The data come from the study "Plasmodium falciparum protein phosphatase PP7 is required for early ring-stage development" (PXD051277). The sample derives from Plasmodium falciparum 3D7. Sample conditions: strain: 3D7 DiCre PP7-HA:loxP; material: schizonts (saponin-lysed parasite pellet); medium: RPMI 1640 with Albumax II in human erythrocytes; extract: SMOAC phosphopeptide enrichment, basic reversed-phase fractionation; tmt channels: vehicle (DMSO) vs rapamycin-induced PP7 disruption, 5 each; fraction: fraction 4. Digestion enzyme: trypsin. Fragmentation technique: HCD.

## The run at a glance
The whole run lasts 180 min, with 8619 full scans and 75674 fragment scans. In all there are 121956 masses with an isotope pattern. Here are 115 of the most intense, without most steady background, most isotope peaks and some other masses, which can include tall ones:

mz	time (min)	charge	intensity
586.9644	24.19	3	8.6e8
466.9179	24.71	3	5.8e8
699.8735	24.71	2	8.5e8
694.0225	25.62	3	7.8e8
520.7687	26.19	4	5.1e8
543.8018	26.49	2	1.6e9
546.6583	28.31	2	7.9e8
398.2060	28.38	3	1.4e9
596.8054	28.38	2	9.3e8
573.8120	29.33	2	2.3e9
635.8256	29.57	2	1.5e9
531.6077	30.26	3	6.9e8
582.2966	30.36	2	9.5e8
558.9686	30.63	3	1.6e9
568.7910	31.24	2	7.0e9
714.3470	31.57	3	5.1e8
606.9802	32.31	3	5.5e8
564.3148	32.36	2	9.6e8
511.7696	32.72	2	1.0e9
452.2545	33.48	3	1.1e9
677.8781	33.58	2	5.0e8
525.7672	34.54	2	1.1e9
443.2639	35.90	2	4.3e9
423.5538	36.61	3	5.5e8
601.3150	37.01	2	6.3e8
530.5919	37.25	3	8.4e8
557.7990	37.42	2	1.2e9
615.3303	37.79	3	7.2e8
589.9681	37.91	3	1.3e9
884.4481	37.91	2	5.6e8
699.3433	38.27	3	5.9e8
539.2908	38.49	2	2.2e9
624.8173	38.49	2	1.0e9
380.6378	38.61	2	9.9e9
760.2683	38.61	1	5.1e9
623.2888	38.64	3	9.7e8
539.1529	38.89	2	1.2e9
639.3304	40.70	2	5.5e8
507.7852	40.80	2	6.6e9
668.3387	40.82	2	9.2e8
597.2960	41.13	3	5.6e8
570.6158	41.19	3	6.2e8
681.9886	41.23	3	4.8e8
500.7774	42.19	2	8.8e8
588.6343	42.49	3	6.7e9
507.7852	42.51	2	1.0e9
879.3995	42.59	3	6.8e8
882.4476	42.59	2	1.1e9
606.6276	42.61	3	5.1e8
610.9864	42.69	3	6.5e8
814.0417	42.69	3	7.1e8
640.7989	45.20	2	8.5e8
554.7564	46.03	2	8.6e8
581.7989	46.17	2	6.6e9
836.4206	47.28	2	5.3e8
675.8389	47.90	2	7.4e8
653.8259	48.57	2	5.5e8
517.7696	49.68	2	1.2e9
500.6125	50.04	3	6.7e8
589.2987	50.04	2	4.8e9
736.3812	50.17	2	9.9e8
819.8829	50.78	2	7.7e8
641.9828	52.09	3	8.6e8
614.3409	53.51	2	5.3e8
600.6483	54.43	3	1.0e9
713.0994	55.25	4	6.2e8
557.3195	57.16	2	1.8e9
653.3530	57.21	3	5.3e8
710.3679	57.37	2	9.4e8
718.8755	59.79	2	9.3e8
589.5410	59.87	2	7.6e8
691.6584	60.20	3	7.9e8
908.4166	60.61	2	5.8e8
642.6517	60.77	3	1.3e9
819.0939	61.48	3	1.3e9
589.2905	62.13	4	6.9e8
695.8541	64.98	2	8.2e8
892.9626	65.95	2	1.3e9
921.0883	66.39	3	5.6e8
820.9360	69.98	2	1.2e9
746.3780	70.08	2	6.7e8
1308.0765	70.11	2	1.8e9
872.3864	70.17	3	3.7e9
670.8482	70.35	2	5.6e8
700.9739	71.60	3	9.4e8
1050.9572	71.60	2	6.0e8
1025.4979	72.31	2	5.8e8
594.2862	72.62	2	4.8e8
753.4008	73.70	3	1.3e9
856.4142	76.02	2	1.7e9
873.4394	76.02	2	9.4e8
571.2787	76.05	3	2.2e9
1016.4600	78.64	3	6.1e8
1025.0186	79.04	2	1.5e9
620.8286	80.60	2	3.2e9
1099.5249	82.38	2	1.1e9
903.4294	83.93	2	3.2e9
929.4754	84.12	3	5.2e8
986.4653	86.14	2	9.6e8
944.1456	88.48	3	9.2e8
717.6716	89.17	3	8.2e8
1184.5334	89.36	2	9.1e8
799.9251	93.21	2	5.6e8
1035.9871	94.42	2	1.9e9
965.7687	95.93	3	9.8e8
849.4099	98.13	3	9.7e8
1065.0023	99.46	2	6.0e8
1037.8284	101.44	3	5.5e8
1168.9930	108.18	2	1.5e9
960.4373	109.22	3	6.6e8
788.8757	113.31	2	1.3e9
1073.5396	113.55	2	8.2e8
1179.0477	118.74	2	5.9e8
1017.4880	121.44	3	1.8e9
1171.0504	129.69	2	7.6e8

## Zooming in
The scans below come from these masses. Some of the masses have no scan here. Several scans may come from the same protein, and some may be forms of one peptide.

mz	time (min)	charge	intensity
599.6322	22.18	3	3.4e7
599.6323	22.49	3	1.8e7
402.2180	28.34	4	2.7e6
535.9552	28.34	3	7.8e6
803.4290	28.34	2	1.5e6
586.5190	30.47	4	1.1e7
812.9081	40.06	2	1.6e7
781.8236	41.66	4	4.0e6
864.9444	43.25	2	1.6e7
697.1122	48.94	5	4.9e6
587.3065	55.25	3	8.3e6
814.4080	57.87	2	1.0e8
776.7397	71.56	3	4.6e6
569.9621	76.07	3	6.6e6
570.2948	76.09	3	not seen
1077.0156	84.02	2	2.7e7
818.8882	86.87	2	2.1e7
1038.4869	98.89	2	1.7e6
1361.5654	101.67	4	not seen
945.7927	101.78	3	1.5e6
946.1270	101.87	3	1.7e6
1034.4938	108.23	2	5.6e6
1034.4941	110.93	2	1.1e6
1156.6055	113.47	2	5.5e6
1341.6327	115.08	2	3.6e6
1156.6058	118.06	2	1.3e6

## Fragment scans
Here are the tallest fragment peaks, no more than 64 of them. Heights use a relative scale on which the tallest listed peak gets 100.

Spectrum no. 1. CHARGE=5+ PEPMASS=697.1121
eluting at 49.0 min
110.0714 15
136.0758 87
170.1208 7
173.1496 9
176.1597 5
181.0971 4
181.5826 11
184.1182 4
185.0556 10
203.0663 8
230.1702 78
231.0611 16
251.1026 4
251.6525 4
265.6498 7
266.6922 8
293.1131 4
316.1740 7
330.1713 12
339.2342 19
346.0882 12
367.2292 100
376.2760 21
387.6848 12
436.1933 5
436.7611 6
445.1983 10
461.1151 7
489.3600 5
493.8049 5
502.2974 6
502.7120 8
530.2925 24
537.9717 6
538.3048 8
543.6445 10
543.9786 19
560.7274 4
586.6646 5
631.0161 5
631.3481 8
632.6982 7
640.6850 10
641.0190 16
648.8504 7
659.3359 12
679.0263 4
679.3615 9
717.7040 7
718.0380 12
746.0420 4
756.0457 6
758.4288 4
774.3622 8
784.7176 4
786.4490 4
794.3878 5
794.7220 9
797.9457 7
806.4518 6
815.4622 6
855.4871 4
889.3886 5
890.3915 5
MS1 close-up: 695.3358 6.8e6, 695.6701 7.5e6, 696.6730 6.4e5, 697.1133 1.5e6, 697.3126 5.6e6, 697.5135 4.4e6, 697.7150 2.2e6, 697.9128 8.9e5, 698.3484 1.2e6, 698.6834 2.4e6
First choice: (+229.16)-HYEDDDDDDDYQPPRHS(+79.97)SLPNERK(+229.16)
Assignment confidence: uncertain, 40%
Other candidates: (+229.16)-HYEDDDDDDDYQPPRHSS(+79.97)LPNERK(+229.16) (outside chance, 30%); (+229.16)-HYEDDDDDDDY(+79.97)QPPRHSSLPNERK(+229.16) (outside chance, 20%)
These differ only in where the modification sits.
From: Uncharacterized protein (PF3D7_0601900, C6KSL9)
Matched peaks, assuming the first:
b1: 367.23
imm(Y): 136.08
cleaved tag: 230.17
b2: 530.29
y1: 376.28
a1: 339.23
int. DD: 231.06
imm(H): 110.07
b3: 659.34
int. DDD: 346.09
b4²⁺: 387.68
b3²⁺: 330.17
b5²⁺: 445.20
y2²⁺: 266.69
int. DD-CO: 203.07
b4: 774.36
b6²⁺: 502.71
b2²⁺: 265.65
int. DDDD: 461.12
y5²⁺: 436.76
a2: 502.30
b5 isotope: 890.39
b5-H2O²⁺: 436.19
b5: 889.39
int. YE: 293.11
y5-NH3: 855.49
y4-NH3: 758.43
b1²⁺: 184.12

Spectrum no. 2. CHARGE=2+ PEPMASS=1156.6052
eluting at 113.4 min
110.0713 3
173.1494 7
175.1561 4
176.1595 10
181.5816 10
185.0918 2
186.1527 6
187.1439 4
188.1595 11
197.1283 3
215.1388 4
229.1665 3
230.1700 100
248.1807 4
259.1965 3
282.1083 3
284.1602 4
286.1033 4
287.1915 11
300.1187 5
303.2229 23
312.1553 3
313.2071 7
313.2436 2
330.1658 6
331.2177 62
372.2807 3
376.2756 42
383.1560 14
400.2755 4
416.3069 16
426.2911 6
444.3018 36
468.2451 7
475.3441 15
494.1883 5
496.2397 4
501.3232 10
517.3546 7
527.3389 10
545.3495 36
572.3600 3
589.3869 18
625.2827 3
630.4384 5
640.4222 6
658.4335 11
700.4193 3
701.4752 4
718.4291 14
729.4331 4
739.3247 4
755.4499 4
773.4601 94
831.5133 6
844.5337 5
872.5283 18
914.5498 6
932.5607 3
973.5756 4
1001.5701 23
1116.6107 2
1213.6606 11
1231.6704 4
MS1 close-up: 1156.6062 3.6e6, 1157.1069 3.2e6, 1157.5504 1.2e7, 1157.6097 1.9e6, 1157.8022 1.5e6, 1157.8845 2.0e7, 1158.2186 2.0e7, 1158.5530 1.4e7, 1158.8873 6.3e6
First choice: (+229.16)-TITLDVEPS(+79.97)DTIENVK(+229.16)
Assignment confidence: probable, 90%
Other candidates: (+229.16)-TITLDVEPSDT(+79.97)IENVK(+229.16) (outside chance, 10%)
These differ only in where the modification sits.
From: Polyubiquitin (PF3D7_1211800, Q7KQK2)
Matched peaks, assuming the first:
cleaved tag: 230.17
b5: 773.46
b1: 331.22
y1: 376.28
b3: 545.35
b2: 444.30
a1: 303.22
b7: 1001.57
y3: 589.39
b6: 872.53
a2: 416.31
y2: 475.34
y4: 718.43
y9-H3PO4: 1213.66
b4: 658.43
b3-H2O: 527.34
a3: 517.35
b2-H2O: 426.29
y5: 831.51
int. TLD: 330.17
b4-H2O: 640.42
y6-H2O: 914.55
a6: 844.53
a4: 630.44
int. IT: 215.14
a7: 973.58
b5-H2O: 755.45
int. IT-CO: 187.14
int. TLD-H2O: 312.16
y4-H2O: 700.42
y6: 932.56
y3-NH3: 572.36
int. IT-H2O: 197.13
y8-H3PO4: 1116.61

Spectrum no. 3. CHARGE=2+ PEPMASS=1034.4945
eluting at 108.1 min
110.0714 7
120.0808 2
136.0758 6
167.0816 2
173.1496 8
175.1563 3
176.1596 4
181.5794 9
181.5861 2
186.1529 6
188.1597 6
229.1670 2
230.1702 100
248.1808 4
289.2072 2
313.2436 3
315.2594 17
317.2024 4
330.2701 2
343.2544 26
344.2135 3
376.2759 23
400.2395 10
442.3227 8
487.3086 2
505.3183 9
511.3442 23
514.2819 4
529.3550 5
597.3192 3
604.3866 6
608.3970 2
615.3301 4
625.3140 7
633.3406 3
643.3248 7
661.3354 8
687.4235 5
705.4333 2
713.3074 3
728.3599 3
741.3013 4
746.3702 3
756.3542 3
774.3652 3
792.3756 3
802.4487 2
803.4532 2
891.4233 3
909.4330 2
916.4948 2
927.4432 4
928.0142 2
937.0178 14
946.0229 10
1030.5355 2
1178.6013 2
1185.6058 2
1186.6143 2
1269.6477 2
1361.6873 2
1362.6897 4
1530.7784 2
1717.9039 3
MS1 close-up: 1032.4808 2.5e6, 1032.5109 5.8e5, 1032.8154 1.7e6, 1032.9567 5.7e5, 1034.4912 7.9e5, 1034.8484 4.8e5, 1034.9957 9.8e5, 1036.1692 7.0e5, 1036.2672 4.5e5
First choice: (+229.16)-IVS(+79.97)PSFNNDT(+79.97)VEK(+229.16)
Assignment confidence: probable, 90%
Other candidates: (+229.16)-IVSPS(+79.97)FNNDT(+79.97)VEK(+229.16) (outside chance, 5%)
These differ only in where the modification sits.
From: Histone-lysine N-methyltransferase, H3 lysine-4 specific (PF3D7_1221000, Q8I5K3)
Matched peaks, assuming the first:
cleaved tag: 230.17
b1: 343.25
b3-H3PO4: 511.34
y1: 376.28
a1: 315.26
y2: 505.32
b2: 442.32
y3: 604.39
y4-H3PO4: 687.42
y7-H3PO4: 1030.54
b9-H3PO4 isotope: 1186.61
imm(F): 120.08
b9-H3PO4: 1185.61
y10-H3PO4: 1361.69
y5-H3PO4: 802.45
b4-H3PO4: 608.40
y6-H3PO4: 916.49
y2-H2O: 487.31

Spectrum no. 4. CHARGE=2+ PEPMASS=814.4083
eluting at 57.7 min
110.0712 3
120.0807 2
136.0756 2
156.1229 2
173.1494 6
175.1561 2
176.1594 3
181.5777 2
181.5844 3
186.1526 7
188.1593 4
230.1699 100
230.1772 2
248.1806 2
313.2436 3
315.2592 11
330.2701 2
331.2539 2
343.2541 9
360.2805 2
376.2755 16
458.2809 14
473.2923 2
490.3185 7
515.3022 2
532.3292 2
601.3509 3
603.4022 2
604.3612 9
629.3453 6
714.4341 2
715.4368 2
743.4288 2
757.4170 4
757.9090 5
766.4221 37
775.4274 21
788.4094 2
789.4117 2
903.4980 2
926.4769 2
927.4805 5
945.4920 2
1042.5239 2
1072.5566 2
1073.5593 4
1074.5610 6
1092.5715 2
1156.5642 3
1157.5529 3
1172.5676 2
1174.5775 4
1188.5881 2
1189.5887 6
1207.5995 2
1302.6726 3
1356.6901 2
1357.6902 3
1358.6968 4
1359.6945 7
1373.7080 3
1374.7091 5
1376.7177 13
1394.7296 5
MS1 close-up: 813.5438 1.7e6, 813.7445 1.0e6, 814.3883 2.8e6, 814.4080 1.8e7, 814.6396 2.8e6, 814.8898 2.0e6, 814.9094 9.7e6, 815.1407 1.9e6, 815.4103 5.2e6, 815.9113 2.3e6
First choice: (+229.16)-IDGNIS(+79.97)DNNK(+229.16)
Assignment confidence: secure, 98%
From: Histone-lysine N-methyltransferase, H3 lysine-4 specific (PF3D7_1221000, Q8I5K3)
Matched peaks:
cleaved tag: 230.17
y1: 376.28
b2: 458.28
a1: 315.26
b1: 343.25
y3: 604.36
y2: 490.32
b4: 629.35
a4: 601.35
b7-H3PO4: 926.48
b3: 515.30
y2-NH3: 473.29
y8-H3PO4: 1072.56
y5-H3PO4: 788.41

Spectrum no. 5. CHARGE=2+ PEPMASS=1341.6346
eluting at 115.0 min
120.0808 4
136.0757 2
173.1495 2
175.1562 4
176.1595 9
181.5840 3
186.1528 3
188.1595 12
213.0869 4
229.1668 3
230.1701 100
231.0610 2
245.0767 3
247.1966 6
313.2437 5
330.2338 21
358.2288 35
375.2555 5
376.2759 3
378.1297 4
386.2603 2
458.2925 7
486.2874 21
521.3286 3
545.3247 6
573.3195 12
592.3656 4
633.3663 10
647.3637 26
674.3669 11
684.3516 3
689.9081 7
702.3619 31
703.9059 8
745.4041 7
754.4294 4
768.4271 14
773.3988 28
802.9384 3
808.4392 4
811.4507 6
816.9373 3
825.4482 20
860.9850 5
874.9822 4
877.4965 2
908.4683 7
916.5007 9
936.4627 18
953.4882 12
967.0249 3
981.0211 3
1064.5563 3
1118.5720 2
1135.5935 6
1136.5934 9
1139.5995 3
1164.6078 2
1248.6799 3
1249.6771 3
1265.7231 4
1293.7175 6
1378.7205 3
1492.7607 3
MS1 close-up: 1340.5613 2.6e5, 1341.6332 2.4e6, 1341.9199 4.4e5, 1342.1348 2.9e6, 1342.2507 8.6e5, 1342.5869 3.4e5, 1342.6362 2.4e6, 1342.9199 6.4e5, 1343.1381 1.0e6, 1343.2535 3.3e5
First choice: (+229.16)-QQSEAYK(+229.16)IENVT(+79.97)EFDDEV
Assignment confidence: secure, 99%
From: Uncharacterized protein (PF3D7_1214900, Q8I5Q7)
Matched peaks:
cleaved tag: 230.17
b1: 358.23
b4: 702.36
b5: 773.40
a1: 330.23
b2: 486.29
b10²⁺: 825.45
b6: 936.46
b9²⁺: 768.43
b3: 573.32
a4: 674.37
b12-H3PO4²⁺: 916.50
a2: 458.29
a6: 908.47
a5: 745.40
b7: 1293.72
a3: 545.32
imm(F): 120.08
b11²⁺: 874.98
a7: 1265.72
int. AYK(+229.16): 592.37
int. FDD: 378.13
b10-NH3²⁺: 816.94
b4-H2O: 684.35
int. YK(+229.16): 521.33
int. DE: 245.08
b13-H3PO4²⁺: 981.02
int. DD: 231.06
imm(Y): 136.08

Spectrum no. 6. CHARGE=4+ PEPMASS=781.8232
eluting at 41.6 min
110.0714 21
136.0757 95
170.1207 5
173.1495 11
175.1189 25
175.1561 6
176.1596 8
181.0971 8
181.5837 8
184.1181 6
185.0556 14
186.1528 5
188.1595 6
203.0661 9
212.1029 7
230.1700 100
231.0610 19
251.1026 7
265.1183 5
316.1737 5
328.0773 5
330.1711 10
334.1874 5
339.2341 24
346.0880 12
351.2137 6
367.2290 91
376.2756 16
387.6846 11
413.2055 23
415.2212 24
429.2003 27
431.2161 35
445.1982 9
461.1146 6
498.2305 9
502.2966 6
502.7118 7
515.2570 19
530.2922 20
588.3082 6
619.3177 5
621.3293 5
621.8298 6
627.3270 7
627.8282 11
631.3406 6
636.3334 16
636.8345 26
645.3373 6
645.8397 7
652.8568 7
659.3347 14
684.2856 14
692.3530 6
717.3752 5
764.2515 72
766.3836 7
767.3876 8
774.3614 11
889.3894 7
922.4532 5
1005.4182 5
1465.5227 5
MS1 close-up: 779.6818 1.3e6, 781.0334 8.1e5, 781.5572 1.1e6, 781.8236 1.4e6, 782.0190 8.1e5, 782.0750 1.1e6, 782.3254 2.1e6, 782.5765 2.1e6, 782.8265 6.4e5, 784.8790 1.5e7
First choice: (+229.16)-HYEDDDDDDDYQPPRHS(+79.97)SLPNER
Assignment confidence: outside chance, 35%
Other candidates: (+229.16)-HYEDDDDDDDY(+79.97)QPPRHSSLPNER (outside chance, 30%); (+229.16)-HYEDDDDDDDYQPPRHSS(+79.97)LPNER (outside chance, 25%)
These differ only in where the modification sits.
From: Uncharacterized protein (PF3D7_0601900, C6KSL9)
Matched peaks, assuming the first:
cleaved tag: 230.17
imm(Y): 136.08
b1: 367.23
y1: 175.12
a1: 339.23
imm(H): 110.07
b2: 530.29
y4: 515.26
int. DD: 231.06
y11-H3PO4²⁺: 636.33
b3: 659.33
int. DDD: 346.09
b4²⁺: 387.68
b4: 774.36
b3²⁺: 330.17
int. DD-CO: 203.07
b5²⁺: 445.20
y4-NH3: 498.23
int. PN: 212.10
b6²⁺: 502.71
b5: 889.39
b1²⁺: 184.12
a3: 631.34
a2: 502.30
int. PPR: 351.21
int. DDDD: 461.11

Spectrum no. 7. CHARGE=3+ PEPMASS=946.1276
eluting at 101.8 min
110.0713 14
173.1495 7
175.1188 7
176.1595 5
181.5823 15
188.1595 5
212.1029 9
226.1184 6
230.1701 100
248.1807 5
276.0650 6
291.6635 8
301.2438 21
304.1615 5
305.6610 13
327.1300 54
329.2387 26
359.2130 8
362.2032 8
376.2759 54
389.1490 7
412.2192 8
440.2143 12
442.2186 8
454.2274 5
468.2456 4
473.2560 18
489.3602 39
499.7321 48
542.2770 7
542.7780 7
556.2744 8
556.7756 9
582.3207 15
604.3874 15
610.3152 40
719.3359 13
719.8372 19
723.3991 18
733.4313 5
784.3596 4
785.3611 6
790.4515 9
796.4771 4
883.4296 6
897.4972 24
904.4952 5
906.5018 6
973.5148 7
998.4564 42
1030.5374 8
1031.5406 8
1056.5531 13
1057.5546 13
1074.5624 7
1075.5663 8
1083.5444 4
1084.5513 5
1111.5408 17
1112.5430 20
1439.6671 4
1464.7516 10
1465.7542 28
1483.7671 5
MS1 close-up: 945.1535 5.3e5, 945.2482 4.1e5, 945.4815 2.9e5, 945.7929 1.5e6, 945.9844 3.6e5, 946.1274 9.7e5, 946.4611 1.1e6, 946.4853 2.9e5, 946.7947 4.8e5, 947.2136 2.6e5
First choice: (+229.16)-ENHLC(+57.02)DLPNDIITS(+79.97)NGEDIK(+229.16) at M+1
Assignment confidence: probable, 85%
Other candidates: (+229.16)-ENHLC(+57.02)DLPNDIIT(+79.97)SNGEDIK(+229.16) at M+1 (outside chance, 15%)
These differ only in where the modification sits.
From: Histone-lysine N-methyltransferase, H3 lysine-4 specific (PF3D7_1221000, Q8I5K3)
Matched peaks, assuming the first:
cleaved tag: 230.17
int. PND: 327.13
y1: 376.28
b6²⁺: 499.73
b6: 998.46
b3: 610.32
y2: 489.36
b7 isotope: 1112.54
b10²⁺ isotope: 719.84
b4: 723.40
b2: 473.26
b7: 1111.54
a3: 582.32
y3: 604.39
imm(H): 110.07
b10²⁺: 719.34
b3²⁺: 305.66
int. DLPN: 440.21
int. PN: 212.10
y5: 790.45
b7²⁺ isotope: 556.78
y8-H3PO4 isotope: 1075.57
b1: 359.21
b4²⁺: 362.20
b5²⁺: 442.22
b7²⁺: 556.27
y8-H3PO4: 1074.56
int. LC(+57.02)D: 389.15
y7-H3PO4: 973.51
int. C(+57.02)D: 276.07
b5: 883.43
y6: 904.50
a7 isotope: 1084.55
y4: 733.43
a7: 1083.54

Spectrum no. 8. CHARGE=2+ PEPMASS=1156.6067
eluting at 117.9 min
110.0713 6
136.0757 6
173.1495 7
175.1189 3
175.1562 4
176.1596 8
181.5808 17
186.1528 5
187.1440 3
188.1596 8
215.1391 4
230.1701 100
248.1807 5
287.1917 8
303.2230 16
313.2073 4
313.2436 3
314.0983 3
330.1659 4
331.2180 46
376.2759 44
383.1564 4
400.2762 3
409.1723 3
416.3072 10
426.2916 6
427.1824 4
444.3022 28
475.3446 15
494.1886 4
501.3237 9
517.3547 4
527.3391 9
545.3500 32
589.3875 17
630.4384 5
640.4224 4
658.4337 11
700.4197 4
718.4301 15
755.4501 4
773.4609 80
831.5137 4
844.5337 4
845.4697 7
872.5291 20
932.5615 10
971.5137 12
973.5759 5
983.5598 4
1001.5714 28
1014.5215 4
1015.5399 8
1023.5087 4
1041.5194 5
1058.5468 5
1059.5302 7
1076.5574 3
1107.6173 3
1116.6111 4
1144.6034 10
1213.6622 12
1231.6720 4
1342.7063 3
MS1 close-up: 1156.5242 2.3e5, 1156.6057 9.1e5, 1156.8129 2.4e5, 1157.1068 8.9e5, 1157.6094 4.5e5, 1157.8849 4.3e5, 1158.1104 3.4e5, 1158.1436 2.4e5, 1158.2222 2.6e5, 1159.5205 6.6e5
Same precursor as scan 2, but 5 min later. Recurring here: scan 2's b6, b7, y1, y2, y3, y4, y5 and y6.
First choice: (+229.16)-TITLDVEPS(+79.97)DTIENVK(+229.16)
Assignment confidence: secure, 99%
From: Polyubiquitin (PF3D7_1211800, Q7KQK2)
Matched peaks:
cleaved tag: 230.17
b5: 773.46
b1: 331.22
y1: 376.28
b3: 545.35
b7: 1001.57
b2: 444.30
b6: 872.53
y3: 589.39
a1: 303.22
y4: 718.43
y2: 475.34
y9-H3PO4: 1213.66
b4: 658.43
y6: 932.56
a2: 416.31
b3-H2O: 527.34
b2-H2O: 426.29
a4: 630.44
a7: 973.58
a3: 517.35
b4-H2O: 640.42
y5: 831.51
b5-H2O: 755.45
a6: 844.53
int. IT: 215.14
int. TLD: 330.17
y8-H3PO4: 1116.61
b7-H2O: 983.56
y4-H2O: 700.42
int. IT-CO: 187.14
y10-H3PO4: 1342.71
precursor-H3PO4²⁺: 1107.62

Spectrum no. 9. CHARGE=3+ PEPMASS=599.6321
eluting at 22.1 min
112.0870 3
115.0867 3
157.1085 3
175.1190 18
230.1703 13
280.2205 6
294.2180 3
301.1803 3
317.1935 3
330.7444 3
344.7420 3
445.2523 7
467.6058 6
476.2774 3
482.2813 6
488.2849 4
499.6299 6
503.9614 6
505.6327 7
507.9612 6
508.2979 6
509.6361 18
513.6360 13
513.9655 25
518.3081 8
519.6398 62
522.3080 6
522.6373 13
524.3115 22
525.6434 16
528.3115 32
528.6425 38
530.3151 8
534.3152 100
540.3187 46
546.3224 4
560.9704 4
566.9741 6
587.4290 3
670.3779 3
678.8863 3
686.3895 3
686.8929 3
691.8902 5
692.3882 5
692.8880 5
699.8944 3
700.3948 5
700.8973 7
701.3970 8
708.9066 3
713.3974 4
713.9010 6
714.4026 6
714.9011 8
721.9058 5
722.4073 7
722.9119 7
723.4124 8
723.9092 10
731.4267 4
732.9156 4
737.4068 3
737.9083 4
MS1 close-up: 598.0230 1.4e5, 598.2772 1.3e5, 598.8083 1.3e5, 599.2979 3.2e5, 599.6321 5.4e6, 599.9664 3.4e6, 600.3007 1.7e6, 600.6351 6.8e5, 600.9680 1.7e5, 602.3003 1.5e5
First choice: (+229.16)-K(+229.16)TS(+79.97)SSS(+79.97)RQAAR
Assignment confidence: outside chance, 25%
Other candidates: (+229.16)-K(+229.16)TSSS(+79.97)S(+79.97)RQAAR (outside chance, 15%); (+229.16)-K(+229.16)TSS(+79.97)SS(+79.97)RQAAR (outside chance, 15%); (+229.16)-K(+229.16)TS(+79.97)SS(+79.97)SRQAAR (outside chance, 5%); none of these (uncertain, 40%)
These differ only in where the modification sits.
From: Uncharacterized protein (PF3D7_0601900, C6KSL9), if the peptide is right
Matched peaks, assuming the first:
y1: 175.12
cleaved tag: 230.17
y4: 445.25
precursor-H3PO4³⁺: 566.97
y5²⁺: 301.18
y3: 317.19
b1²⁺: 294.22
b1: 587.43
imm(R-NH3): 112.09
y6-H3PO4: 670.38
b2²⁺: 344.74
y1-H2O: 157.11

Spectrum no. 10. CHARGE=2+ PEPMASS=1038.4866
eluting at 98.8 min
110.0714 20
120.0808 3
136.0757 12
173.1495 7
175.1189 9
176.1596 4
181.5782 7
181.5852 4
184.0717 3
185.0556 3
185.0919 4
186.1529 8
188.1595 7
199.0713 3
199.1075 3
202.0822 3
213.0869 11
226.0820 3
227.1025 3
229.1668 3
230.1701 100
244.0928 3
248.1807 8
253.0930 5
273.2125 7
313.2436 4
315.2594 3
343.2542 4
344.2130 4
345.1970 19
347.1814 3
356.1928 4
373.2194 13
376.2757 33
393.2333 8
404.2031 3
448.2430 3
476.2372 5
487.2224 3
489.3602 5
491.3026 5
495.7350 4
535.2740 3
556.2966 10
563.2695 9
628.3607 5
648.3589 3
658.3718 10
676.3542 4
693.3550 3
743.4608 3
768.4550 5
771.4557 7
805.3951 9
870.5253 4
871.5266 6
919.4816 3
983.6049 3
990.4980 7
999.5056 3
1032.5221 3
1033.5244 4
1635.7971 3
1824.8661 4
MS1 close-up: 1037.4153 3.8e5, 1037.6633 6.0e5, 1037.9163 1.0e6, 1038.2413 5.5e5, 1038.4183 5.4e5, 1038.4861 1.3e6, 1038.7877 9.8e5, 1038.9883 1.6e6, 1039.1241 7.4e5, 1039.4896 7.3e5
First choice: (+229.16)-DMSLELNYNNVT(+79.97)PTR
Assignment confidence: favoured, 75%
Other candidates: (+229.16)-DMSLELNY(+79.97)NNVTPTR (outside chance, 25%)
These differ only in where the modification sits.
From: Histone-lysine N-methyltransferase, H3 lysine-4 specific (PF3D7_1221000, Q8I5K3)
Matched peaks, assuming the first:
cleaved tag: 230.17
b1: 345.20
y3: 373.22
imm(Y): 136.08
y1: 175.12
b5: 805.40
b3: 563.27
b2: 476.24
b4: 676.35
y3-NH3: 356.19
b7: 1032.52
a3: 535.27
a4: 648.36
a2: 448.24

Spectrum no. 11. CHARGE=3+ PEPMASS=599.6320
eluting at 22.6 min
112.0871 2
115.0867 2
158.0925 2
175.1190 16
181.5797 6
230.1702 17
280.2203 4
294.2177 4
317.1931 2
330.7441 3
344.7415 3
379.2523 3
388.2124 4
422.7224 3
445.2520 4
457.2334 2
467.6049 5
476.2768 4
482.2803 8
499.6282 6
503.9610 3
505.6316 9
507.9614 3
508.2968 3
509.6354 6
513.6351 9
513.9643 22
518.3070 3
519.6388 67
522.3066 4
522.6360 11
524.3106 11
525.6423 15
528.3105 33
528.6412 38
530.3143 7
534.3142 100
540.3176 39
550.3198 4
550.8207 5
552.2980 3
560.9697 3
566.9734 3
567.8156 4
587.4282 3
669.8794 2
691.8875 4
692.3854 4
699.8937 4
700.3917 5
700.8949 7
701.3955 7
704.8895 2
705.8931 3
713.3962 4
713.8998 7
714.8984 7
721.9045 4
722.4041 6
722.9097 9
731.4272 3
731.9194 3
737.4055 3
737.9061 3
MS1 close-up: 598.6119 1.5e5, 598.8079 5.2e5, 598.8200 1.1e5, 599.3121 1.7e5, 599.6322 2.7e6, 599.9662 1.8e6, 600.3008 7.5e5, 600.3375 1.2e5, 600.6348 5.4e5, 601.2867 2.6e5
First choice: (+229.16)-K(+229.16)TS(+79.97)S(+79.97)SSRQAAR
Assignment confidence: uncertain, 50%
Other candidates: (+229.16)-K(+229.16)TS(+79.97)SSS(+79.97)RQAAR (outside chance, 15%); (+229.16)-K(+229.16)TS(+79.97)SS(+79.97)SRQAAR (outside chance, 10%); (+229.16)-K(+229.16)T(+79.97)SS(+79.97)SSRQAAR (outside chance, 5%); none of these (outside chance, 20%)
These differ only in where the modification sits.
From: Uncharacterized protein (PF3D7_0601900, C6KSL9)
Matched peaks, assuming the first:
cleaved tag: 230.17
y1: 175.12
y4: 445.25
y7²⁺: 388.21
b1²⁺: 294.22
precursor-H3PO4³⁺: 566.97
y8-H3PO4²⁺: 422.72
b1: 587.43
b2²⁺: 344.74
b3-H3PO4²⁺: 379.25
y1-NH3: 158.09
imm(R-NH3): 112.09
y3: 317.19

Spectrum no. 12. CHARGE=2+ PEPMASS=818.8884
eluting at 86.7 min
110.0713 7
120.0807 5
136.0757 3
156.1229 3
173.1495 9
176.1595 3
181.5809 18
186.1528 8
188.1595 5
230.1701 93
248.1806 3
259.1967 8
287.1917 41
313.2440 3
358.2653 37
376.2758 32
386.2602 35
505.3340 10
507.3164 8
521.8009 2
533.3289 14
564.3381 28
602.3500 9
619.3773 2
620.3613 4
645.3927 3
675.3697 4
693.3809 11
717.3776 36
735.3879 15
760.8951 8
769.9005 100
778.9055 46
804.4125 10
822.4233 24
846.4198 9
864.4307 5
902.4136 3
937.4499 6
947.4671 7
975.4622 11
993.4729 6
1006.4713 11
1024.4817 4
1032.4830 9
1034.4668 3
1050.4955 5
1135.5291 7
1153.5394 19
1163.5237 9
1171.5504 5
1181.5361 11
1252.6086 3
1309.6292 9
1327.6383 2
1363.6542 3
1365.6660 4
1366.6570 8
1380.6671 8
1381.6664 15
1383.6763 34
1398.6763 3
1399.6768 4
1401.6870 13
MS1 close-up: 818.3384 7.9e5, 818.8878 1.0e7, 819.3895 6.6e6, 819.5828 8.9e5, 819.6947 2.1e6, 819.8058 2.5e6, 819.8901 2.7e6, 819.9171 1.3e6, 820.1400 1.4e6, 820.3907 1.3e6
First choice: (+229.16)-GVFS(+79.97)DEEGMK(+229.16)
Assignment confidence: secure, 99%
From: Histone-lysine N-methyltransferase, H3 lysine-4 specific (PF3D7_1221000, Q8I5K3)
Matched peaks:
precursor-H3PO4²⁺: 769.90
cleaved tag: 230.17
b1: 287.19
a2: 358.27
b5-H3PO4: 717.38
b2: 386.26
y1: 376.28
y3: 564.34
y5: 822.42
y8-H3PO4: 1153.54
b3: 533.33
y4: 693.38
b7-H3PO4: 975.46
y7-H3PO4: 1006.47
y5-H2O: 804.41
a3: 505.33
b6-H3PO4: 846.42
b4-H3PO4: 602.35
b8-H3PO4: 1032.48
b9-H3PO4: 1163.52
a1: 259.20
y2: 507.32
y6: 937.45
imm(F): 120.08
y4-H2O: 675.37
y9-H3PO4: 1252.61

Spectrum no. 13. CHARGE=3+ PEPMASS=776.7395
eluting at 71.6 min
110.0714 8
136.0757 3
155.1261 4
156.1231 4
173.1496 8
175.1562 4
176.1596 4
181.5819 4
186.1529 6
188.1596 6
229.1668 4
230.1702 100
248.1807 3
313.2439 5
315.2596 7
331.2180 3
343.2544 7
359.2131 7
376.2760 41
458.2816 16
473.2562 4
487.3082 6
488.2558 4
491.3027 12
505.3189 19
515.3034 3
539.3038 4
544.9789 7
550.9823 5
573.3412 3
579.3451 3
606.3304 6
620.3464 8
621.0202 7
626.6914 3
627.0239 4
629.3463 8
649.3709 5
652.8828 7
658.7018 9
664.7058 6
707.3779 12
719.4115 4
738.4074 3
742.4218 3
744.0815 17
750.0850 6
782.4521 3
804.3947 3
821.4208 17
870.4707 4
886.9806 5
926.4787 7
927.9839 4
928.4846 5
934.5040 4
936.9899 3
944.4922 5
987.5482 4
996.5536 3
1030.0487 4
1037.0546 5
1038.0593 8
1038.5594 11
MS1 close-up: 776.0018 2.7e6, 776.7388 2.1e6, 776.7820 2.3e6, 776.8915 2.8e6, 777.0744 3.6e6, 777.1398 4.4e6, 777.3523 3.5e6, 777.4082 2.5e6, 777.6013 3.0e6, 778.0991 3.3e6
Compared with scan 4, this peptide measures about 700.39 Da heavier. The peaks in common include that scan's b1, b2, b3, b4 and y1.
First choice: (+229.16)-IDGNIS(+79.97)DNNK(+229.16)IDDK(+229.16)
Assignment confidence: secure, 99%
From: Histone-lysine N-methyltransferase, H3 lysine-4 specific (PF3D7_1221000, Q8I5K3)
Matched peaks:
cleaved tag: 230.17
y1: 376.28
precursor-H3PO4³⁺: 744.08
b2: 458.28
y2: 491.30
b4: 629.35
b7-H3PO4: 926.48
y7²⁺: 652.88
a1: 315.26
b1: 343.25
y3: 606.33
a3: 487.31
y12-H3PO4²⁺: 886.98
y13-H3PO4²⁺: 944.49
b13-H3PO4²⁺ isotope: 928.48
b12-H3PO4²⁺: 870.47
y4: 719.41
b13-H3PO4²⁺: 927.98
b3: 515.30

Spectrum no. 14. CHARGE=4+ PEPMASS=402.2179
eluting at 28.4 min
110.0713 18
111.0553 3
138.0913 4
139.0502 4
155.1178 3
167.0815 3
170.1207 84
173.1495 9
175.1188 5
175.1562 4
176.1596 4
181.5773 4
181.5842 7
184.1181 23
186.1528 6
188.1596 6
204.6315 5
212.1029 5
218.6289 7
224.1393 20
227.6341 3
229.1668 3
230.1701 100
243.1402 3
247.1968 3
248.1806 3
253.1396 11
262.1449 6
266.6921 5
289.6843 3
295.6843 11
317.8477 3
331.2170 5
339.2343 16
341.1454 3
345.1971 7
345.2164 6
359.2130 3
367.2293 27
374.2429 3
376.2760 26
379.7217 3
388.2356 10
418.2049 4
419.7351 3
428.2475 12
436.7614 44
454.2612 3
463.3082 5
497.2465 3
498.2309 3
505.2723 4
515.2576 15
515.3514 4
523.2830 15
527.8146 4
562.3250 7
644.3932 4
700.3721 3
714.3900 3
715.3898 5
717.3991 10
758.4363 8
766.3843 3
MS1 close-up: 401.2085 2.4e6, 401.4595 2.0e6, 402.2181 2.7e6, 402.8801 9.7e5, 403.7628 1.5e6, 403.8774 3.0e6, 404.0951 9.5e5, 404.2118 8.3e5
First choice: (+229.16)-HSS(+79.97)LPNERK(+229.16)
Assignment confidence: secure, 98%
From: Uncharacterized protein (PF3D7_0601900, C6KSL9)
Matched peaks:
cleaved tag: 230.17
y5²⁺: 436.76
b1: 367.23
y1: 376.28
b1²⁺: 184.12
imm(H): 110.07
a1: 339.23
b3-H3PO4: 523.28
y5-NH3²⁺: 428.25
y4²⁺: 388.24
y4-NH3: 758.44
b2-H2O²⁺: 218.63
b3-H3PO4²⁺: 262.14
y3²⁺: 331.22
y2²⁺: 266.69
y3-NH3: 644.39
y7-H3PO4²⁺: 527.81
y2-NH3: 515.35
y4-NH3²⁺: 379.72
int. PNER: 497.25
b2²⁺: 227.63
b2: 454.26
int. PNE: 341.15

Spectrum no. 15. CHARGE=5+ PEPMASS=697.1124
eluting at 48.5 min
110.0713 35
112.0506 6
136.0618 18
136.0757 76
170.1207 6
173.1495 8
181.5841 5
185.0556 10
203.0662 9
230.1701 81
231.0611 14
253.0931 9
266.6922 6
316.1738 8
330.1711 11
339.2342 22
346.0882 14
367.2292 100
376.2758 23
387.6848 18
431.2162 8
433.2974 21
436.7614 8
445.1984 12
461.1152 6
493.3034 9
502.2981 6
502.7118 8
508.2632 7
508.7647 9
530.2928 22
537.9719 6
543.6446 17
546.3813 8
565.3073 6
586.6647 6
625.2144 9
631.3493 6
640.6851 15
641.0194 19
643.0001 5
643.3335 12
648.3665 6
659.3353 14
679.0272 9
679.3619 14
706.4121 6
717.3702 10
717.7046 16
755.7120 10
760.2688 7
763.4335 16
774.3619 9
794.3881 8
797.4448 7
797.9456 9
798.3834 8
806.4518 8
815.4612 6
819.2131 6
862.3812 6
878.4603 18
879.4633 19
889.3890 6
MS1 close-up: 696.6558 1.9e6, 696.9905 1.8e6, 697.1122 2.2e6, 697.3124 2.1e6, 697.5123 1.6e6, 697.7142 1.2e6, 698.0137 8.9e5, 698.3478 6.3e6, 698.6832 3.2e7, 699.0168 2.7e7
First choice: (+229.16)-HYEDDDDDDDYQPPRHSS(+79.97)LPNERK(+229.16)
Assignment confidence: outside chance, 35%
Other candidates: (+229.16)-HYEDDDDDDDYQPPRHS(+79.97)SLPNERK(+229.16) (outside chance, 35%); (+229.16)-HYEDDDDDDDY(+79.97)QPPRHSSLPNERK(+229.16) (outside chance, 20%)
These differ only in where the modification sits.
From: Uncharacterized protein (PF3D7_0601900, C6KSL9)
Matched peaks, assuming the first:
b1: 367.23
cleaved tag: 230.17
imm(Y): 136.08
imm(H): 110.07
y1: 376.28
b2: 530.29
a1: 339.23
b4²⁺: 387.68
int. DDD: 346.09
b3: 659.34
int. DD: 231.06
b5²⁺: 445.20
b3²⁺: 330.17
b4: 774.36
y6²⁺: 493.30
int. DD-CO: 203.07
y5²⁺: 436.76
b6²⁺: 502.71
b5: 889.39
y2²⁺: 266.69
a2: 502.30
int. DDDD: 461.12

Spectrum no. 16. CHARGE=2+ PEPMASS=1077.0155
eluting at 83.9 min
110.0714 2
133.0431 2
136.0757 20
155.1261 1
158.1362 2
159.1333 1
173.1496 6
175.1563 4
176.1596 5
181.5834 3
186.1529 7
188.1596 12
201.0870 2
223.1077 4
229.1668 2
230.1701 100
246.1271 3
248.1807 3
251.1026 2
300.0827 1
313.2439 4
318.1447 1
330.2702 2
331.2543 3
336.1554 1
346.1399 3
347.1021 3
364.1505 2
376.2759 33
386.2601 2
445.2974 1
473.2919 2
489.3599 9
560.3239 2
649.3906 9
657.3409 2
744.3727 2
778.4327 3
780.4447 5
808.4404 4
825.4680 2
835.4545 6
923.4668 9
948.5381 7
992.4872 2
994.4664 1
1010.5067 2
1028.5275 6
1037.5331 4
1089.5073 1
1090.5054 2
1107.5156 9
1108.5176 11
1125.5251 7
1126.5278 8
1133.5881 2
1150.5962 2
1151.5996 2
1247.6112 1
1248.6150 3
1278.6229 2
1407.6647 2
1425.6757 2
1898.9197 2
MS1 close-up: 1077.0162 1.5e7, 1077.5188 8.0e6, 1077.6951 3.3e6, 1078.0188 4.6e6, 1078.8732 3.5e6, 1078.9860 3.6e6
First choice: (+42.01)-ASYSK(+229.16)DS(+79.97)DLGEC(+57.02)IK(+229.16)
Assignment confidence: secure, 99%
From: Alpha/beta hydrolase fold domain containing protein, putative (PF3D7_1120400, Q8IIG3)
Matched peaks:
cleaved tag: 230.17
y1: 376.28
imm(Y): 136.08
b8-H3PO4 isotope: 1108.52
b8-H3PO4: 1107.52
b6: 923.47
y3: 649.39
y2: 489.36
y6: 948.54
y5: 835.45
a5: 780.44
b5: 808.44
int. GEC(+57.02): 347.10
y4: 778.43
b3-H2O: 346.14
imm(C(cam)): 133.04
b2: 201.09
b7-H3PO4: 992.49
int. SK(+229.16)D: 560.32
b3: 364.15
y9-H3PO4: 1247.61
a3: 336.16

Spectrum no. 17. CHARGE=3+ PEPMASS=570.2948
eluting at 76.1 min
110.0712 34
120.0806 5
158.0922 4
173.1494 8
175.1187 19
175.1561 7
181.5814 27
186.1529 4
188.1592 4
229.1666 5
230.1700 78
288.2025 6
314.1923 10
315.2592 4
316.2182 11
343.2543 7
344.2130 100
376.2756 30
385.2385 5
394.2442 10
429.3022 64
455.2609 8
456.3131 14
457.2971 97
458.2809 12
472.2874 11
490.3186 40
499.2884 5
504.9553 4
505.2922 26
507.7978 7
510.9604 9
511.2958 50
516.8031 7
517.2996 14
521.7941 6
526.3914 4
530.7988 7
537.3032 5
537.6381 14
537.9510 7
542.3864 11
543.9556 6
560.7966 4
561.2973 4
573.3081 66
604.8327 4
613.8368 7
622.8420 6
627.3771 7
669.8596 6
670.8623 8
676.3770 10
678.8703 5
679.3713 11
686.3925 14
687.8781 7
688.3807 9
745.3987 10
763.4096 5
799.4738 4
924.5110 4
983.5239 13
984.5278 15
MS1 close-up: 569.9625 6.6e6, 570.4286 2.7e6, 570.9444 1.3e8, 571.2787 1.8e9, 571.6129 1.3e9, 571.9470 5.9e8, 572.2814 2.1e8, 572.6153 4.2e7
First choice: (+229.16)-IDDIIS(+79.97)DHNK(+229.16) at M+1
Assignment confidence: secure, 99%
From: Histone-lysine N-methyltransferase, H3 lysine-4 specific (PF3D7_1221000, Q8I5K3)
Matched peaks:
cleaved tag: 230.17
b3: 573.31
y2: 490.32
imm(H): 110.07
y1: 376.28
b7-H3PO4 isotope: 984.53
b4: 686.39
precursor-H3PO4³⁺ isotope: 537.64
b7-H3PO4: 983.52
b2: 458.28
y3²⁺: 314.19
y3: 627.38
b1: 343.25
precursor-H3PO4³⁺: 537.30
a1: 315.26
y6-H3PO4: 924.51
b8-H3PO4²⁺ isotope: 561.30
b5: 799.47
b8-H3PO4²⁺: 560.80

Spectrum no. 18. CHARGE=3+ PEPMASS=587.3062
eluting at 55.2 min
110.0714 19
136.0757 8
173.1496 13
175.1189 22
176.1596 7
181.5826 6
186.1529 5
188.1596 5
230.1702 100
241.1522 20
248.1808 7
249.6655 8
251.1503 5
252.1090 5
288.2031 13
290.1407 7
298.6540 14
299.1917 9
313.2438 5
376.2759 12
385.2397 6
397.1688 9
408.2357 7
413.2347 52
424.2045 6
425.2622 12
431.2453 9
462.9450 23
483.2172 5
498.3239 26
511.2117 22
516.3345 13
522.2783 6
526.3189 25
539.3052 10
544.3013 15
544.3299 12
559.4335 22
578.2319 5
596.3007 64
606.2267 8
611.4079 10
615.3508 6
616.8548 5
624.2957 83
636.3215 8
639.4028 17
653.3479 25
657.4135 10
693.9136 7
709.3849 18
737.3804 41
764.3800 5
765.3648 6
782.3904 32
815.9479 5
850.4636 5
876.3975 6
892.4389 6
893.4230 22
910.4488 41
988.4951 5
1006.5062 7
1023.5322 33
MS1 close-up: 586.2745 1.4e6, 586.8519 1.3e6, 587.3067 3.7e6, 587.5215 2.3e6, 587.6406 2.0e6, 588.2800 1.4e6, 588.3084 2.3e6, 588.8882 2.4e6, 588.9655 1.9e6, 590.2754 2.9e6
First choice: (+229.16)-S(+79.97)NIIIQENNHIR
Assignment confidence: secure, 99%
From: Histone-lysine N-methyltransferase, H3 lysine-4 specific (PF3D7_1221000, Q8I5K3)
Matched peaks:
cleaved tag: 230.17
b3: 624.30
a3: 596.30
b2-H3PO4: 413.23
b4: 737.38
y7: 910.45
y8: 1023.53
y6: 782.39
b3-H3PO4: 526.32
y5: 653.35
y7-NH3: 893.42
b2: 511.21
y1: 175.12
imm(H): 110.07
a4: 709.38
b4-H3PO4: 639.40
y2: 288.20
y3: 425.26
y4: 539.31
b1: 397.17
y5-NH3: 636.32
y8-NH3: 1006.51
y3-NH3: 408.24
y4-NH3: 522.28
y7-H2O: 892.44
y6-NH3: 765.36
b5: 850.46
a2: 483.22
y6-H2O: 764.38
int. NH: 252.11
int. HI: 251.15

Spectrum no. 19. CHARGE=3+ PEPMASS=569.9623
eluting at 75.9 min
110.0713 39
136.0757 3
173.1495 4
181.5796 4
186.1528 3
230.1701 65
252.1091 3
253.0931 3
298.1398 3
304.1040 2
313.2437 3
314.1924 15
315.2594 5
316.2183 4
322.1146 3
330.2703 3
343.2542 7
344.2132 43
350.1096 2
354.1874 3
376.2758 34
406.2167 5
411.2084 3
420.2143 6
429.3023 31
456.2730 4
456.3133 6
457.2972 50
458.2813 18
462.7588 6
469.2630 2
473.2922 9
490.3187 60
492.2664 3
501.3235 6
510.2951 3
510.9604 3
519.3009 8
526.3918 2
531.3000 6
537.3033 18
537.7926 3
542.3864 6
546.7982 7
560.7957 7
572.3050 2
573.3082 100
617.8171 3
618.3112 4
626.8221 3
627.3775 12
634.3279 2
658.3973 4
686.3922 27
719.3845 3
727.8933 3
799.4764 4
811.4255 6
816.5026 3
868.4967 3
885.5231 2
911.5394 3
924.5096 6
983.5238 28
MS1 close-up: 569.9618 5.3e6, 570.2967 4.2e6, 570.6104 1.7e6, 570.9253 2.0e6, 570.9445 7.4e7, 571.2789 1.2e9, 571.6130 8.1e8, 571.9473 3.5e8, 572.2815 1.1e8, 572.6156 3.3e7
First choice: (+229.16)-IDDIIS(+79.97)DHNK(+229.16)
Assignment confidence: secure, 99%
From: Histone-lysine N-methyltransferase, H3 lysine-4 specific (PF3D7_1221000, Q8I5K3)
Matched peaks:
b3: 573.31
cleaved tag: 230.17
y2: 490.32
imm(H): 110.07
y1: 376.28
b7-H3PO4: 983.52
b4: 686.39
b2: 458.28
precursor-H3PO4³⁺: 537.30
y3²⁺: 314.19
y3: 627.38
y2-NH3: 473.29
y7-H3PO4²⁺: 519.30
b1: 343.25
b8-H3PO4²⁺: 560.80
y6-H3PO4: 924.51
y5-H3PO4: 811.43
y6-H3PO4²⁺: 462.76
a1: 315.26
y5-H3PO4²⁺: 406.22
b5: 799.48
a4: 658.40
int. DH: 253.09
b9-H3PO4²⁺: 617.82
b6-H3PO4: 868.50
int. HN: 252.11
y9-H3PO4²⁺: 634.33

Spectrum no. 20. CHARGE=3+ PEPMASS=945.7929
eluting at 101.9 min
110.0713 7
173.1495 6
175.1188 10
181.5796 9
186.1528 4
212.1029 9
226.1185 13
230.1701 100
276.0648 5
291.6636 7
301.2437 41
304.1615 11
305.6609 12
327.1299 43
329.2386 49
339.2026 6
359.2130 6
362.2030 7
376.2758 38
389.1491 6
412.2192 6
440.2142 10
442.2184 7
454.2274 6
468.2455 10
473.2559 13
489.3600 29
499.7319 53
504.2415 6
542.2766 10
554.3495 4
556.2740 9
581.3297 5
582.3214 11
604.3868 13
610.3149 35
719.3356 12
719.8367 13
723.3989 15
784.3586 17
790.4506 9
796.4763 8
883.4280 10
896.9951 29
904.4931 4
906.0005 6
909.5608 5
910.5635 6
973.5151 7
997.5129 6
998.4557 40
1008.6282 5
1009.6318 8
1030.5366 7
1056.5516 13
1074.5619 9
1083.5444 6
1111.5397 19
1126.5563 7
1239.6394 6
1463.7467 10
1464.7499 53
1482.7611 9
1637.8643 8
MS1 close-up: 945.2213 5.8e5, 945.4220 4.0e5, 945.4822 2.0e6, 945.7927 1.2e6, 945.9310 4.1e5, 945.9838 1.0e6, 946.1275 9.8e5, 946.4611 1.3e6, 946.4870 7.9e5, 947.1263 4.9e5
First choice: (+229.16)-ENHLC(+57.02)DLPNDIITS(+79.97)NGEDIK(+229.16)
Assignment confidence: probable, 85%
Other candidates: (+229.16)-ENHLC(+57.02)DLPNDIIT(+79.97)SNGEDIK(+229.16) (outside chance, 15%)
These differ only in where the modification sits.
From: Histone-lysine N-methyltransferase, H3 lysine-4 specific (PF3D7_1221000, Q8I5K3)
Matched peaks, assuming the first:
cleaved tag: 230.17
b6²⁺: 499.73
int. PND: 327.13
b6: 998.46
y1: 376.28
b3: 610.31
y2: 489.36
b7: 1111.54
b4: 723.40
b2: 473.26
b10²⁺ isotope: 719.84
y3: 604.39
b10²⁺: 719.34
b3²⁺: 305.66
a3: 582.32
b5: 883.43
int. DLPN: 440.21
b7²⁺: 556.27
y5: 790.45
y8-H3PO4: 1074.56
b4²⁺: 362.20
imm(H): 110.07
b5²⁺: 442.22
y7-H3PO4: 973.52
a7: 1083.54
b1: 359.21
int. LC(+57.02)D: 389.15
y6: 904.49

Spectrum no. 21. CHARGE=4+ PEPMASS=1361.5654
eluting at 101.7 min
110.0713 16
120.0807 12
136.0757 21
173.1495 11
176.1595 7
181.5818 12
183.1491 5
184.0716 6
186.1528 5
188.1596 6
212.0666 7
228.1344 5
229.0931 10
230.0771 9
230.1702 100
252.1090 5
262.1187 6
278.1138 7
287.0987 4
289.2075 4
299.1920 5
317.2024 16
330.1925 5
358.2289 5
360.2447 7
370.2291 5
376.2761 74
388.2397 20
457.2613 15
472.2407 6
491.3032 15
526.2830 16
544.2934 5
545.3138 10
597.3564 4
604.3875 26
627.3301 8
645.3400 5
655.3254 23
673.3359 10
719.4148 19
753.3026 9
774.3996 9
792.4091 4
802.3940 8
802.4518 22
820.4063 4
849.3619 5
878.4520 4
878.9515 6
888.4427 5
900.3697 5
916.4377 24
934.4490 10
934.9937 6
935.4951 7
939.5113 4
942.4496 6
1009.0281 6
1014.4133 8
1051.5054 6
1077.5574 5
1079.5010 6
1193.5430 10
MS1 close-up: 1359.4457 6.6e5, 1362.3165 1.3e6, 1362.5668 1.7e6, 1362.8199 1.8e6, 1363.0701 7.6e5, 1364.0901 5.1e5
First choice: no reliable match

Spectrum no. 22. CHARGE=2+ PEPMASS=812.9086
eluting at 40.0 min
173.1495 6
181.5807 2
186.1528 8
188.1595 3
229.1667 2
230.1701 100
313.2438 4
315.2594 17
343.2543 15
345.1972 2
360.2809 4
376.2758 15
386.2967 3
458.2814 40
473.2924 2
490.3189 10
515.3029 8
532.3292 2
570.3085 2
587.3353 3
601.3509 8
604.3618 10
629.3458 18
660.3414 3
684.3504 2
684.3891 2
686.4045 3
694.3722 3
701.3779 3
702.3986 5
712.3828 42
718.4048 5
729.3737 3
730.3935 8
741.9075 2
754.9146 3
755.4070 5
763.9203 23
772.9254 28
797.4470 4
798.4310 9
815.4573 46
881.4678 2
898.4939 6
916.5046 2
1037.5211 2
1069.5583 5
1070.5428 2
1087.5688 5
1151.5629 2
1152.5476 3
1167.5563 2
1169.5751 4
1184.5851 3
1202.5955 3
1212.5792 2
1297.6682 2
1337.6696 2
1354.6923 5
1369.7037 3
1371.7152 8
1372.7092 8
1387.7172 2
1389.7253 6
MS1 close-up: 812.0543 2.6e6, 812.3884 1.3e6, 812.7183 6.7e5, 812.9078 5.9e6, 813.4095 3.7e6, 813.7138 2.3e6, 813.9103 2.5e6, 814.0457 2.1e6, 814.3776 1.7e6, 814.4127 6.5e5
First choice: (+229.16)-IDGNT(+79.97)PNNNK(+229.16)
Assignment confidence: secure, 99%
From: Histone-lysine N-methyltransferase, H3 lysine-4 specific (PF3D7_1221000, Q8I5K3)
Matched peaks:
cleaved tag: 230.17
y5: 815.46
b5-H3PO4: 712.38
b2: 458.28
precursor-H3PO4²⁺: 763.92
b4: 629.35
a1: 315.26
y1: 376.28
b1: 343.25
y2: 490.32
y3: 604.36
y5-NH3: 798.43
b3: 515.30
a4: 601.35
y6-H3PO4: 898.49
y4: 718.40
y8-H3PO4: 1069.56
y9-H3PO4: 1184.59
y4-NH3: 701.38
y3-NH3: 587.34
y2-NH3: 473.29
b8-H3PO4: 1037.52
b9-H3PO4: 1151.56

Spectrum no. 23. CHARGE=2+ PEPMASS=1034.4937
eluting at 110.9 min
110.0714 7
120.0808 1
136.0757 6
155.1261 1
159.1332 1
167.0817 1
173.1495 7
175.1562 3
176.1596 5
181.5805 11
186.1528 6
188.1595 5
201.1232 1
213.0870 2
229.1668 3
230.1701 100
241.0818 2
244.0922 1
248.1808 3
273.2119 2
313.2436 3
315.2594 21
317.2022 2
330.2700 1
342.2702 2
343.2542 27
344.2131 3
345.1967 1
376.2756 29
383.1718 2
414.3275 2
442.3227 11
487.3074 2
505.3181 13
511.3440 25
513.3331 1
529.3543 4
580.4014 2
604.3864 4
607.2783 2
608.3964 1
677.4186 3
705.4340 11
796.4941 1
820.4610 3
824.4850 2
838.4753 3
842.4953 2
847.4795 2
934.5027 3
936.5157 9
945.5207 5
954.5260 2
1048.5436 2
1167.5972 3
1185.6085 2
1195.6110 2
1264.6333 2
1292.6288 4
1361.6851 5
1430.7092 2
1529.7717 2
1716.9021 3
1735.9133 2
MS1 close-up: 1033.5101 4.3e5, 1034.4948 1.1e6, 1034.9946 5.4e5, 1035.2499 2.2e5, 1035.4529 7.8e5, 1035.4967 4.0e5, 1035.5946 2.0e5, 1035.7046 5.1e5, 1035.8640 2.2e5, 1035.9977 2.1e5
Same precursor as scan 3, but 3 min later. A modification may sit on another residue here, which would move the fragments between the two sites. Shared peaks include scan 3's b1, b2, y1, y2 and y3.
First choice: (+229.16)-IVS(+79.97)PS(+79.97)FNNDTVEK(+229.16)
Assignment confidence: secure, 99%
From: Histone-lysine N-methyltransferase, H3 lysine-4 specific (PF3D7_1221000, Q8I5K3)
Matched peaks:
cleaved tag: 230.17
y1: 376.28
b1: 343.25
b3-H3PO4: 511.34
a1: 315.26
y2: 505.32
y4: 705.43
b2: 442.32
y10-H3PO4: 1361.69
y3: 604.39
y6: 934.50
y5: 820.46
y7: 1048.54
a2: 414.33
y9-H3PO4: 1264.63
y2-H2O: 487.31
y8: 1195.61
b4-H3PO4: 608.40
int. TV: 201.12
imm(F): 120.08

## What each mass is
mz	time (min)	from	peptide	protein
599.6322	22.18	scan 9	(+229.16)-K(+229.16)TS(+79.97)SSS(+79.97)RQAAR (only a guess)	Uncharacterized protein (C6KSL9), if the peptide is right
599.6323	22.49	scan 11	(+229.16)-K(+229.16)TS(+79.97)S(+79.97)SSRQAAR (site uncertain)	Uncharacterized protein (C6KSL9)
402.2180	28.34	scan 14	(+229.16)-HSS(+79.97)LPNERK(+229.16)	Uncharacterized protein (C6KSL9)
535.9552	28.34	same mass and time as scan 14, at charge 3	(+229.16)-HSS(+79.97)LPNERK(+229.16)	Uncharacterized protein (C6KSL9)
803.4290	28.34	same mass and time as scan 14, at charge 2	(+229.16)-HSS(+79.97)LPNERK(+229.16)	Uncharacterized protein (C6KSL9)
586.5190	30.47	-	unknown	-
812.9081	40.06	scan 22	(+229.16)-IDGNT(+79.97)PNNNK(+229.16)	Histone-lysine N-methyltransferase, H3 lysine-4 specific (Q8I5K3)
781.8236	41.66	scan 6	(+229.16)-HYEDDDDDDDYQPPRHS(+79.97)SLPNER (site uncertain)	Uncharacterized protein (C6KSL9)
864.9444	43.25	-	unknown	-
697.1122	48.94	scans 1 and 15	(+229.16)-HYEDDDDDDDYQPPRHS(+79.97)SLPNERK(+229.16) (site uncertain)	Uncharacterized protein (C6KSL9)
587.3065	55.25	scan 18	(+229.16)-S(+79.97)NIIIQENNHIR	Histone-lysine N-methyltransferase, H3 lysine-4 specific (Q8I5K3)
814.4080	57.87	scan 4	(+229.16)-IDGNIS(+79.97)DNNK(+229.16)	Histone-lysine N-methyltransferase, H3 lysine-4 specific (Q8I5K3)
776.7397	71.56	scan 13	(+229.16)-IDGNIS(+79.97)DNNK(+229.16)IDDK(+229.16)	Histone-lysine N-methyltransferase, H3 lysine-4 specific (Q8I5K3)
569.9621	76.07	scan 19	(+229.16)-IDDIIS(+79.97)DHNK(+229.16)	Histone-lysine N-methyltransferase, H3 lysine-4 specific (Q8I5K3)
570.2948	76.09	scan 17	(+229.16)-IDDIIS(+79.97)DHNK(+229.16) at M+1	Histone-lysine N-methyltransferase, H3 lysine-4 specific (Q8I5K3)
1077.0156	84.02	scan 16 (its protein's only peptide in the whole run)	(+42.01)-ASYSK(+229.16)DS(+79.97)DLGEC(+57.02)IK(+229.16)	Alpha/beta hydrolase fold domain containing protein, putative (Q8IIG3) (rests on one peptide)
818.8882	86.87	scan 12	(+229.16)-GVFS(+79.97)DEEGMK(+229.16)	Histone-lysine N-methyltransferase, H3 lysine-4 specific (Q8I5K3)
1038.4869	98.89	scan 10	(+229.16)-DMSLELNYNNVT(+79.97)PTR (site uncertain)	Histone-lysine N-methyltransferase, H3 lysine-4 specific (Q8I5K3)
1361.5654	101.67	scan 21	unknown	-
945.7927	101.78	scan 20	(+229.16)-ENHLC(+57.02)DLPNDIITS(+79.97)NGEDIK(+229.16) (site uncertain)	Histone-lysine N-methyltransferase, H3 lysine-4 specific (Q8I5K3)
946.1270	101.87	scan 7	(+229.16)-ENHLC(+57.02)DLPNDIITS(+79.97)NGEDIK(+229.16) at M+1 (site uncertain)	Histone-lysine N-methyltransferase, H3 lysine-4 specific (Q8I5K3)
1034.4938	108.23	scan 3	(+229.16)-IVS(+79.97)PSFNNDT(+79.97)VEK(+229.16) (site uncertain)	Histone-lysine N-methyltransferase, H3 lysine-4 specific (Q8I5K3)
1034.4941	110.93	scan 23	(+229.16)-IVS(+79.97)PS(+79.97)FNNDTVEK(+229.16)	Histone-lysine N-methyltransferase, H3 lysine-4 specific (Q8I5K3)
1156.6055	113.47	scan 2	(+229.16)-TITLDVEPS(+79.97)DTIENVK(+229.16) (site uncertain)	Polyubiquitin (Q7KQK2)
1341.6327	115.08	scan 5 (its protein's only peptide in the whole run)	(+229.16)-QQSEAYK(+229.16)IENVT(+79.97)EFDDEV	Uncharacterized protein (Q8I5Q7) (rests on one peptide)
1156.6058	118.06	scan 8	(+229.16)-TITLDVEPS(+79.97)DTIENVK(+229.16)	Polyubiquitin (Q7KQK2)

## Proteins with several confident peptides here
- Scans 1, 6, 11, 14 and 15: 4 peptides of Uncharacterized protein (PF3D7_0601900, C6KSL9). These scans cover residues 79-112 of its 128 residues. Scan 9 may belong here too.
- Scans 3, 4, 7, 10, 12, 13, 17, 18, 19, 20, 22 and 23: 9 peptides of Histone-lysine N-methyltransferase, H3 lysine-4 specific (PF3D7_1221000, Q8I5K3). These scans cover residues 436-445, 492-505, 522-541, 667-686, 1881-1895 and 1917-1941 of its 2329 residues.